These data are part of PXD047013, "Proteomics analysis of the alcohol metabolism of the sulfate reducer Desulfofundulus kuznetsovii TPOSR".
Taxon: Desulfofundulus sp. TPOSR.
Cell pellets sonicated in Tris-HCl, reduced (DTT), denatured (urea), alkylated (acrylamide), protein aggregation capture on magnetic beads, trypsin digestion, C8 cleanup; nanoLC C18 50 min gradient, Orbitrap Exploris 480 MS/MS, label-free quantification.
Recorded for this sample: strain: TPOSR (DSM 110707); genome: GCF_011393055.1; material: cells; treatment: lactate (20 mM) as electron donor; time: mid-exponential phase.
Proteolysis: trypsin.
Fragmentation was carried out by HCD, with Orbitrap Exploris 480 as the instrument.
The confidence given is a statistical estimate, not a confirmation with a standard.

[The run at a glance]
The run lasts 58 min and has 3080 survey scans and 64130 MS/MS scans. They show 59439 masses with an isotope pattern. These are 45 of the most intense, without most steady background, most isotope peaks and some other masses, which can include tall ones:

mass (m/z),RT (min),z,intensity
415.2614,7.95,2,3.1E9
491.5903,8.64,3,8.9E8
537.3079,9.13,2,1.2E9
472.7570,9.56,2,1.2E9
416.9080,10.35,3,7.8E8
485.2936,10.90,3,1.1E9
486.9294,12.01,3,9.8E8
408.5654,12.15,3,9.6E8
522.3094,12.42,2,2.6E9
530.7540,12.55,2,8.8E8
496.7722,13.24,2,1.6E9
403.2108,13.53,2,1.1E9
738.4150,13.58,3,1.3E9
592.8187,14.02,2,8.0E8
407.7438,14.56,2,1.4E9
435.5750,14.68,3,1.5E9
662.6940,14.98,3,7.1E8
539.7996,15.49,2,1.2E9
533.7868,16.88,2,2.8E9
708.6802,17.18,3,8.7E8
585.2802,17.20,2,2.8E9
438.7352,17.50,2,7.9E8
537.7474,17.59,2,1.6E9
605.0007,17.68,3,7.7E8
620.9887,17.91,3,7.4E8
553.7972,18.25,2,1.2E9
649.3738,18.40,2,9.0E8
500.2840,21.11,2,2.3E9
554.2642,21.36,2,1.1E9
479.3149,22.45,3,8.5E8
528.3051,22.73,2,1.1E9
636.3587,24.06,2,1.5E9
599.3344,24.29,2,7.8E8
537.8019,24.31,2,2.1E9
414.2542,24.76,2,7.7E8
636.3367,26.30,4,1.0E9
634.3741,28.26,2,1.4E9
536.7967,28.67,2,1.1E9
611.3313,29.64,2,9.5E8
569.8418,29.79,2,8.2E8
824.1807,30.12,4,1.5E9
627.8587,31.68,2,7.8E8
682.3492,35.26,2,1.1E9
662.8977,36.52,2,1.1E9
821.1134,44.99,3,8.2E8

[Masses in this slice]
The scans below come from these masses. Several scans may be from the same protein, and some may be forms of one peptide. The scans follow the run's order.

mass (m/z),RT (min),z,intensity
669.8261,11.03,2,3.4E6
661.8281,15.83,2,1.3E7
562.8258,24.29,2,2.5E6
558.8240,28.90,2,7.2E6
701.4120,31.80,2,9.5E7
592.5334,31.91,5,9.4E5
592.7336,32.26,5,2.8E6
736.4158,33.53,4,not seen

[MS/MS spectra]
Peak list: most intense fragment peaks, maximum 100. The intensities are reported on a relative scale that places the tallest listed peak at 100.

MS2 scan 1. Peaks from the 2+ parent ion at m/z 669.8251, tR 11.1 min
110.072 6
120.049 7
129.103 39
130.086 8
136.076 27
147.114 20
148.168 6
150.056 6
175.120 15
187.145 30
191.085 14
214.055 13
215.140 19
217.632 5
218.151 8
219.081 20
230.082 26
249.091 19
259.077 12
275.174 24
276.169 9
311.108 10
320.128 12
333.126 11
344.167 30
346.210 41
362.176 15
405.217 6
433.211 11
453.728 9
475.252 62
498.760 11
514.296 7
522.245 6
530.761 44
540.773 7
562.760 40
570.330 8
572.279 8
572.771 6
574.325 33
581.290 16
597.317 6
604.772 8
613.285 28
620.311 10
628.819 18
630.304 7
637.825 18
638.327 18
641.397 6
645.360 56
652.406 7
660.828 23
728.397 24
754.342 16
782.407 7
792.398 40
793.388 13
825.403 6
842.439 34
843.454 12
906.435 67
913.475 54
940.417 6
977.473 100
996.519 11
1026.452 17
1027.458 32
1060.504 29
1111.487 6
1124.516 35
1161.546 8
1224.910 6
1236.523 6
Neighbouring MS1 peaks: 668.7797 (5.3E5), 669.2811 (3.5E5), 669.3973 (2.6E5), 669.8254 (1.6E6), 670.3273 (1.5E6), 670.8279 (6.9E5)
Best match: LTM(ox)ANM(ox)AVEAGAK
P(correct): 99%
Protein: a variant or close relative of 3-isopropylmalate dehydratase large subunit (leuC, A0A1M6E590, Desulfofundulus thermosubterraneus)
Marked peaks:
- y1, 147.114
- y2, 218.151
- y3, 275.174
- y4, 346.210
- y5, 475.252
- y6, 574.325
- y7, 645.360
- y8, 792.398
- y9, 906.435
- y9++, 453.728
- y10, 977.473
- y11, 1124.516
- y11++, 562.760
- y12++, 613.285
- b2, 215.140
- b3, 362.176
- b4, 433.211
- y1-H2O, 129.103
- y1-NH3, 130.086
- y8-CH4SO, 728.397
- y9-CH4SO, 842.439
- y10-CH4SO, 913.475
- y11-CH4SO++, 530.761
- y12-NH3++, 604.772
- b3-H2O, 344.167
- a2, 187.145
- a4, 405.217
- p-CH4SO++, 637.825
- p-H2O++, 660.828
- int. M(ox)A-CO, 191.085
- int. M(ox)A, 219.081
- int. TM(ox), 249.091
- int. TM(ox)A, 320.128
- int. M(ox)AN, 333.126
- p-CH4SO++ M+1, 638.327

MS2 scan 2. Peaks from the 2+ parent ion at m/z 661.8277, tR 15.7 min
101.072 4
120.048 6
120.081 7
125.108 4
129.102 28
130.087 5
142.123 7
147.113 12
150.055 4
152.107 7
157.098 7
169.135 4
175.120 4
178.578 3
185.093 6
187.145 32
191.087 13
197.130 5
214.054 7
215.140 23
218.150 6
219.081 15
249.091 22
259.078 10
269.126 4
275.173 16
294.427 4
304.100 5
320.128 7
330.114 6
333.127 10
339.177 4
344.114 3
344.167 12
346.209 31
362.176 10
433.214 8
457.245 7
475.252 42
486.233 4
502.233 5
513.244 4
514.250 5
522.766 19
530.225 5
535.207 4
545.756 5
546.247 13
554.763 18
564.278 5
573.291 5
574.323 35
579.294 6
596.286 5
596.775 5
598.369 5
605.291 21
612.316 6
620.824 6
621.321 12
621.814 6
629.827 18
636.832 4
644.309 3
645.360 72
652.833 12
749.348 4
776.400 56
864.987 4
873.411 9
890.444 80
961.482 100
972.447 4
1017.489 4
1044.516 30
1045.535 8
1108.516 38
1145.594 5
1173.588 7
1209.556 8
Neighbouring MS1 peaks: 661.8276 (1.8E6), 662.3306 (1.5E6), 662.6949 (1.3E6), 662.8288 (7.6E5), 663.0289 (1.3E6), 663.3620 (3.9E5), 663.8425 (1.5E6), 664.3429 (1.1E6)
Compared with scan 1, this peptide measures about 15.99 Da lighter. The peaks in common include that scan's b4, y1, y2, y3, y4, y5, y6 and y7. Shifted by that mass, divided by the ion's charge: scan 1's y8 to 776.400, y9 to 890.444, y10 to 961.482, y11 to 1108.516, y11++ to 554.763.
Best match: LTM(ox)ANMAVEAGAK
P(correct): 99%
Protein: a variant or close relative of 3-isopropylmalate dehydratase large subunit (leuC, A0A1M6E590, Desulfofundulus thermosubterraneus)
Marked peaks:
- y1, 147.113
- y2, 218.150
- y3, 275.173
- y4, 346.209
- y5, 475.252
- y6, 574.323
- y7, 645.360
- y8, 776.400
- y9, 890.444
- y10, 961.482
- y11, 1108.516
- y11++, 554.763
- y12, 1209.556
- y12++, 605.291
- b2, 215.140
- b3, 362.176
- b4, 433.214
- y1-H2O, 129.102
- y1-NH3, 130.087
- y5-H2O, 457.245
- y9-NH3, 873.411
- y11-CH4SO, 1044.516
- y11-CH4SO++, 522.766
- y11-H2O++, 545.756
- y11-NH3++, 546.247
- y12-CH4SO++, 573.291
- y12-H2O++, 596.286
- y12-NH3++, 596.775
- b2-H2O, 197.130
- b3-H2O, 344.167
- b5-NH3, 530.225
- a2, 187.145
- p-CH4SO++, 629.827
- int. M(ox)A-CO, 191.087
- int. M(ox)A, 219.081
- int. TM(ox), 249.091
- int. TM(ox)A, 320.128
- int. M(ox)AN, 333.127

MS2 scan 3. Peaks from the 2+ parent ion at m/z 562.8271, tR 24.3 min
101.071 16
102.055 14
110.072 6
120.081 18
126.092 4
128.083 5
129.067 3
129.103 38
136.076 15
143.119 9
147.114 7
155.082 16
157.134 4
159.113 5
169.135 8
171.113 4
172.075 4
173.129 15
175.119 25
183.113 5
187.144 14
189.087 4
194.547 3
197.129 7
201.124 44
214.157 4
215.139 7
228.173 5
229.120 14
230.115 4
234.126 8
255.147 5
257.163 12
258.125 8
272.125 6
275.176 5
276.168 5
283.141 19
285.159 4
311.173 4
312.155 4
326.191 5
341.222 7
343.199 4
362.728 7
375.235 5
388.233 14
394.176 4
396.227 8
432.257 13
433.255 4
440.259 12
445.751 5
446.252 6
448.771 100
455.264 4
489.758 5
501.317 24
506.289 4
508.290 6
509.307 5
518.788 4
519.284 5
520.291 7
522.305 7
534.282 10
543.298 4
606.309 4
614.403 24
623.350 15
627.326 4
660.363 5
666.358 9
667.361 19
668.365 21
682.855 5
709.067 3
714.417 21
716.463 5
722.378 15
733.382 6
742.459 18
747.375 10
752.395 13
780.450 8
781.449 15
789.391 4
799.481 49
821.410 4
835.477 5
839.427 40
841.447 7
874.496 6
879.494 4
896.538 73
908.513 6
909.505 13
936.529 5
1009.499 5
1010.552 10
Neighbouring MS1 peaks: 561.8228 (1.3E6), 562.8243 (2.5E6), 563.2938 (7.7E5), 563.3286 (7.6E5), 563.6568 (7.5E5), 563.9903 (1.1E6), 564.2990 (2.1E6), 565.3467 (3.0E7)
Best match: VEPGQLINVR
P(correct): 99%
Protein: 3-isopropylmalate dehydratase large subunit (leuC, A0A1M6E590, Desulfofundulus thermosubterraneus)
Marked peaks:
- y1, 175.119
- y3, 388.233
- y4, 501.317
- y5, 614.403
- y6, 742.459
- y7, 799.481
- y8, 896.538
- y8++, 448.771
- b2, 229.120
- y2-NH3, 257.163
- y8-NH3++, 440.259
- a2, 201.124
- int. PGQ, 283.141
- int. LIN, 341.222
- int. PGQL, 396.227
- int. PGQLI, 509.307
- Q immonium, 101.071
- E immonium, 102.055
Further peaks fit a co-eluting peptide: GGGLSETFTVR (2+, m/z 562.29): b4 285.159, y3 375.235, y4 522.305, y5 623.350, y6 752.395, y7 839.427

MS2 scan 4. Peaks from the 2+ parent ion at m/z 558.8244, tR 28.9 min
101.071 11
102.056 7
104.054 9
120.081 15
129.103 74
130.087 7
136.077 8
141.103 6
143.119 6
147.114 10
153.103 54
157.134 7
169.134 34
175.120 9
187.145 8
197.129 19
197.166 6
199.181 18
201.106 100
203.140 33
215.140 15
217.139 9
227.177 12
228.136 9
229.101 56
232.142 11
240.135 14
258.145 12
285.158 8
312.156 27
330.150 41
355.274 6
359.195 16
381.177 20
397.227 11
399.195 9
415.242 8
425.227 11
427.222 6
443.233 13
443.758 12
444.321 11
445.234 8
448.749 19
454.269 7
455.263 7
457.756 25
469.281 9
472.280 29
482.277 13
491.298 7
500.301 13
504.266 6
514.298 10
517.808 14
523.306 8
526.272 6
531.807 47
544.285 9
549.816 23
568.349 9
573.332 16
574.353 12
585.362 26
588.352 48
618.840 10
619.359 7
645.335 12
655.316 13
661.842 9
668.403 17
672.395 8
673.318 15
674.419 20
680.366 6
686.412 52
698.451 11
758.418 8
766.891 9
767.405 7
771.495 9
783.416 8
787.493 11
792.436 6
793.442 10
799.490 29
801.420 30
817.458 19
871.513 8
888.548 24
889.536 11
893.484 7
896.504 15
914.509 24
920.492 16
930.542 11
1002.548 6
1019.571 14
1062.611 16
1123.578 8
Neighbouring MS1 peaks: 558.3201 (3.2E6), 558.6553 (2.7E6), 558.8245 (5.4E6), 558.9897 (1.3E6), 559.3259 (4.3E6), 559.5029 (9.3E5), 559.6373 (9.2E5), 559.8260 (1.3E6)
Best match: PMTITEKILA
P(correct): 99%
Protein: 3-isopropylmalate dehydratase large subunit (leuC, A0A1M6E590, Desulfofundulus thermosubterraneus)
Marked peaks:
- y2, 203.140
- y4, 444.321
- y6, 674.419
- y7, 787.493
- y8, 888.548
- y9, 1019.571
- b2, 229.101
- b3, 330.150
- b4, 443.233
- b5, 544.285
- b6, 673.318
- b7, 801.420
- b8, 914.509
- b8++, 457.756
- b9++, 514.298
- y8-NH3, 871.513
- y9-NH3, 1002.548
- b4-H2O, 425.227
- b5-H2O, 526.272
- b6-H2O, 655.316
- b7-H2O, 783.416
- b8-H2O, 896.504
- b8-H2O++, 448.749
- a2, 201.106
- a4, 415.242
- a6, 645.335
- p-H2O++, 549.816
- int. KIL, 355.274
- int. TEK, 359.195
- int. TITE, 445.234
- int. ITEK, 472.280
- E immonium, 102.056
- M immonium, 104.054

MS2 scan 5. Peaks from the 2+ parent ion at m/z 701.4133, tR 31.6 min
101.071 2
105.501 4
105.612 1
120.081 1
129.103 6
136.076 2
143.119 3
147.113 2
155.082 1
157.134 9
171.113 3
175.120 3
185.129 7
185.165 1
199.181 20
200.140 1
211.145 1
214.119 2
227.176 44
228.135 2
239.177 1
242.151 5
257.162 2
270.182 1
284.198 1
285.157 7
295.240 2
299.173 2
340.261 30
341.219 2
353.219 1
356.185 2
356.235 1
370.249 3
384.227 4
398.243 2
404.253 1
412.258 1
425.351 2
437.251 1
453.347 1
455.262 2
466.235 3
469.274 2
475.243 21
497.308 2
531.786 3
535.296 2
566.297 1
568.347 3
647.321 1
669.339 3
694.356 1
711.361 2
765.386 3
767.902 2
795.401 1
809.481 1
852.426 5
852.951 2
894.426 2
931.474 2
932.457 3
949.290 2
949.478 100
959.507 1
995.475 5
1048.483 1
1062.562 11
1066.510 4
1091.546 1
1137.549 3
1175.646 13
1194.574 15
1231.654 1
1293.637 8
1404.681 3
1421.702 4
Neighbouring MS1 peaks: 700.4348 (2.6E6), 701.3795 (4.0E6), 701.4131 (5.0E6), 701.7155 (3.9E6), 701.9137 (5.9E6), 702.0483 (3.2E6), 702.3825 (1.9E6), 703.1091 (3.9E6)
Best match: LIIIPGTQEVYR
P(correct): 99%
Protein: a variant or close relative of 3-isopropylmalate dehydratase large subunit (leuC, A0A1M6E590, Desulfofundulus thermosubterraneus)
Marked peaks:
- y1, 175.120
- y3, 437.251
- y4, 566.297
- y5, 694.356
- y6, 795.401
- y7, 852.426
- y8, 949.478
- y8++, 475.243
- y9, 1062.562
- y9++, 531.786
- y10, 1175.646
- b2, 227.176
- b3, 340.261
- b4, 453.347
- y8-H2O, 931.474
- y8-NH3, 932.457
- y8-H2O++, 466.235
- a2, 199.181
- a4, 425.351
- int. PG, 155.082
- int. IP, 211.145
- Q immonium, 101.071
- Y immonium, 136.076
Further peaks fit a co-eluting peptide: LAGGVAVIQVGAATETEMKEK (3+, m/z 701.38): y1 147.113, b2 185.129, b3 242.151, b4 299.173, b5 398.243, y3 404.253, y4 535.296, b7 568.347, y6 765.386, y7 894.426, y8 995.475, y9 1066.510, y10 1137.549, y11 1194.574, y12 1293.637, y13 1421.702

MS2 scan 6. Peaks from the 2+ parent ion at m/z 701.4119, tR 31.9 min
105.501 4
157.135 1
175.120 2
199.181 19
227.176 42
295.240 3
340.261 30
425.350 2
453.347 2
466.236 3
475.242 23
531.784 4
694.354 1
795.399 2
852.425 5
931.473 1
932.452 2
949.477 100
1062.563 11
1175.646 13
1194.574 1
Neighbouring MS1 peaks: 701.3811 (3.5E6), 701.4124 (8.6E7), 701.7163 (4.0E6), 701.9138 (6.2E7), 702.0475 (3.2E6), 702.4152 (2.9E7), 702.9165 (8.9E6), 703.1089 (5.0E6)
The same precursor as scan 5 and at about the same time. Shared peaks include scan 5's y5, y6, y7, y8, y8++, y9, y9++ and y10.
Best match: LIIIPGTQEVYR
P(correct): 99%
Protein: a variant or close relative of 3-isopropylmalate dehydratase large subunit (leuC, A0A1M6E590, Desulfofundulus thermosubterraneus)
Marked peaks:
- y1, 175.120
- y5, 694.354
- y6, 795.399
- y7, 852.425
- y8, 949.477
- y8++, 475.242
- y9, 1062.563
- y9++, 531.784
- y10, 1175.646
- b2, 227.176
- b3, 340.261
- b4, 453.347
- y8-H2O, 931.473
- y8-NH3, 932.452
- y8-H2O++, 466.236
- a2, 199.181
- a4, 425.350

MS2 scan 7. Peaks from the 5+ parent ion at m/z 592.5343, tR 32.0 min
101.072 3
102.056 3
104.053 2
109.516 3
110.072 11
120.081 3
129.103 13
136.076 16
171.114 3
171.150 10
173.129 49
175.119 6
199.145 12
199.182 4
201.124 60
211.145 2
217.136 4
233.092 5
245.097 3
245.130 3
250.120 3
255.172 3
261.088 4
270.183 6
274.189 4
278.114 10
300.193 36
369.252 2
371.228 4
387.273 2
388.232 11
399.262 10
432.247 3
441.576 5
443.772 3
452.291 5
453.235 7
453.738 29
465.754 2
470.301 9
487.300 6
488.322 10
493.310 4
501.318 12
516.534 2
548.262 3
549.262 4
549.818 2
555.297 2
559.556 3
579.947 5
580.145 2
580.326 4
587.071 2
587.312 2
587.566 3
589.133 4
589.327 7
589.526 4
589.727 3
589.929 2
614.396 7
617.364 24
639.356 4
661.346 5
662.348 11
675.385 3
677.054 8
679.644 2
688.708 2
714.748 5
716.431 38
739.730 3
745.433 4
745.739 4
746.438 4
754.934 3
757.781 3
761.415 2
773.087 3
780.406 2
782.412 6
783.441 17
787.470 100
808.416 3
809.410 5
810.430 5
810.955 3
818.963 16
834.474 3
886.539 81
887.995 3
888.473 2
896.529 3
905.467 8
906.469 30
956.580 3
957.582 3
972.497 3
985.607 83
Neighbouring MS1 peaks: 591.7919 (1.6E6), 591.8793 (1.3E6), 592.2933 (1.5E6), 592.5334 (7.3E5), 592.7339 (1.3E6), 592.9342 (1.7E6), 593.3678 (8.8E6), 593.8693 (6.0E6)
Compared with scan 3, the neutral mass is about 1834.00 Da heavier. The peaks in common include that scan's y1, y3, y4, y5 and y8.
Best match: PM(ox)TITEKILAAHAGLDRVEPGQLINVR
P(correct): 90%
Protein: 3-isopropylmalate dehydratase large subunit (leuC, A0A1M6E590, Desulfofundulus thermosubterraneus)
Marked peaks:
- y1, 175.119
- y2, 274.189
- y3, 388.232
- y4, 501.318
- y5, 614.396
- y8, 896.529
- y13++, 754.934
- y14++, 783.441
- y15++, 818.963
- y18+++, 639.356
- y19+++, 677.054
- y20+++, 714.748
- b2, 245.097
- b8++, 465.754
- b12+++, 441.576
- b21+++, 739.730
- b22+++, 782.412
- p-NH3^5, 589.133
- Q immonium, 101.072
- E immonium, 102.056
- M immonium, 104.053
- H immonium, 110.072
Further peaks fit a co-eluting peptide: TVVVAVETLVR (2+, m/z 593.37): b2 201.124, b3 300.193, y3 387.273, b4 399.262, b5 470.301, y4 488.322, y5 617.364, y6 716.431, y7 787.470, y8 886.539, y9 985.607

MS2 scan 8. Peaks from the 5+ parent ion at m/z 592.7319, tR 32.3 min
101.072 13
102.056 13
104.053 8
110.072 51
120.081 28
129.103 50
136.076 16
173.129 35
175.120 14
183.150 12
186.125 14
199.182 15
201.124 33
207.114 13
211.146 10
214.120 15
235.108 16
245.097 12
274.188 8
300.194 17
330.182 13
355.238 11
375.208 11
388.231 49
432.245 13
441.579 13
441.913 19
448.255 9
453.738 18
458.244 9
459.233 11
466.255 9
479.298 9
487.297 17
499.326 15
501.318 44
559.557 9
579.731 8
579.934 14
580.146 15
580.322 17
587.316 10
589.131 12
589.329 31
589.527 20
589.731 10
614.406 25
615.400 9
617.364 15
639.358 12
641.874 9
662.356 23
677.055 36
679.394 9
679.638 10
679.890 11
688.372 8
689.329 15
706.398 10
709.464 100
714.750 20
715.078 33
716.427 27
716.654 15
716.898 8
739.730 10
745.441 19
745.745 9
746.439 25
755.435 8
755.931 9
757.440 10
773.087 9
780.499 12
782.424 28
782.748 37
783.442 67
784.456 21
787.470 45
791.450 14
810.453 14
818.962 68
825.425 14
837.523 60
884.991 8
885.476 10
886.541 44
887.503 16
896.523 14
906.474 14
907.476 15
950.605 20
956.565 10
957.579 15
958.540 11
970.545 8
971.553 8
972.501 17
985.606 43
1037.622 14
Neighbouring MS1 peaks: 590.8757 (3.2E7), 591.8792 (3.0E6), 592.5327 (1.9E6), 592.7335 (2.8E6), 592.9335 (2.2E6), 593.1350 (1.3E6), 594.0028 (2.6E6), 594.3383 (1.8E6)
Best match: PM(ox)TITEKILAAHAGLDRVEPGQLINVR selected as M+1
P(correct): 95%
Alternatives: P(ox)MTITEKILAAHAGLDRVEPGQLINVR selected as M+1, probability 5%
Positional isomers that this scan does not fully resolve.
Protein: 3-isopropylmalate dehydratase large subunit (leuC, A0A1M6E590, Desulfofundulus thermosubterraneus)
Marked peaks (top candidate):
- y1, 175.120
- y2, 274.188
- y3, 388.231
- y4, 501.318
- y5, 614.406
- y8, 896.523
- y14++, 783.442
- y15++, 818.962
- y16++, 887.503
- y18++, 958.540
- y18+++, 639.358
- y19+++, 677.055
- y20+++, 714.750
- y21+++, 757.440
- b2, 245.097
- b4, 459.233
- b6, 689.329
- b12+++, 441.579
- b15++, 782.424
- b19+++, 688.372
- b21+++, 739.730
- y15-NH3++, 810.453
- b14-H2O++, 716.898
- p-CH4SO^5, 579.731
- p-NH3^5, 589.131
- int. QLI, 355.238
- Q immonium, 101.072
- E immonium, 102.056
- M immonium, 104.053
- H immonium, 110.072
- b12+++ M+1, 441.913
- p-CH4SO^5 M+1, 579.934
- p-NH3^5 M+1, 589.329
- p-NH3^5 M+2, 589.527
- p-NH3^5 M+3, 589.731
- y20+++ M+1, 715.078

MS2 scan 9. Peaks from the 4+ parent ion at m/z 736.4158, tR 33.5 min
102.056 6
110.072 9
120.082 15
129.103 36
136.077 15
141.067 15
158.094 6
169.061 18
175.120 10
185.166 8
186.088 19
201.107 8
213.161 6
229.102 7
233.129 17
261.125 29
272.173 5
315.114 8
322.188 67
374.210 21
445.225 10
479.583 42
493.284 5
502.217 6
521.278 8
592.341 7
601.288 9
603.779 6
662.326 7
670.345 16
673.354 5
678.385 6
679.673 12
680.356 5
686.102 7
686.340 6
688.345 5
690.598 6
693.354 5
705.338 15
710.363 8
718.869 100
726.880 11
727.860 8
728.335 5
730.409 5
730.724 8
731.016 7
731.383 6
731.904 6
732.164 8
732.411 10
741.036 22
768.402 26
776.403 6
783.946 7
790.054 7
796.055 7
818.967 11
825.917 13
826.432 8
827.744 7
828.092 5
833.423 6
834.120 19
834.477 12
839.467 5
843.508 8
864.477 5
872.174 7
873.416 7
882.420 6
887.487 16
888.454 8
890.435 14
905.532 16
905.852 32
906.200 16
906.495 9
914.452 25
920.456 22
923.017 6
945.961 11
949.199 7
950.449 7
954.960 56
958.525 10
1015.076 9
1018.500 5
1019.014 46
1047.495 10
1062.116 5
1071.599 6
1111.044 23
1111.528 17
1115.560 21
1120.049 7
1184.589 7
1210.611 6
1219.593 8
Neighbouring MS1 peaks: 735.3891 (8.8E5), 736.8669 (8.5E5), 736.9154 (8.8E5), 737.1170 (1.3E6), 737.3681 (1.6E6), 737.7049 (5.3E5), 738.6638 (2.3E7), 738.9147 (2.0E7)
Compared with scan 7, the neutral mass is about 16.00 Da lighter. The peaks in common include that scan's y1 and y15++. Shifted by that mass: scan 7's b2 to 229.102.
Best match: PMTITEKILAAHAGLDRVEPGQLINVR
P(correct): 90%
Protein: 3-isopropylmalate dehydratase large subunit (leuC, A0A1M6E590, Desulfofundulus thermosubterraneus)
Marked peaks:
- y1, 175.120
- y15++, 818.967
- y16++, 887.487
- y17++, 923.017
- y18++, 958.525
- y19++, 1015.076
- y20++, 1071.599
- y25+++, 905.532
- y26+++, 949.199
- b2, 229.102
- y1-NH3, 158.094
- a2, 201.107
- p-H2O++++, 731.904
- p-NH3++++, 732.164
- E immonium, 102.056
- H immonium, 110.072
- p-NH3++++ M+1, 732.411

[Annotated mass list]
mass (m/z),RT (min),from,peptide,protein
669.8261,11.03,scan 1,LTM(ox)ANM(ox)AVEAGAK,a variant or close relative of leuC
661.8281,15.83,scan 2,LTM(ox)ANMAVEAGAK,a variant or close relative of leuC
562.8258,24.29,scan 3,VEPGQLINVR,leuC
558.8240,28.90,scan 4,PMTITEKILA,leuC
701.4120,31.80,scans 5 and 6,LIIIPGTQEVYR,a variant or close relative of leuC
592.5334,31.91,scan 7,PM(ox)TITEKILAAHAGLDRVEPGQLINVR,leuC
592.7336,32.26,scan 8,PM(ox)TITEKILAAHAGLDRVEPGQLINVR selected as M+1 (site uncertain),leuC
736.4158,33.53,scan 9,PMTITEKILAAHAGLDRVEPGQLINVR,leuC

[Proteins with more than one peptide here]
- Scans 1, 2, 3, 4, 5, 6, 7, 8 and 9: 5 peptides of 3-isopropylmalate dehydratase large subunit (leuC, A0A1M6E590, Desulfofundulus thermosubterraneus) or of its close relatives.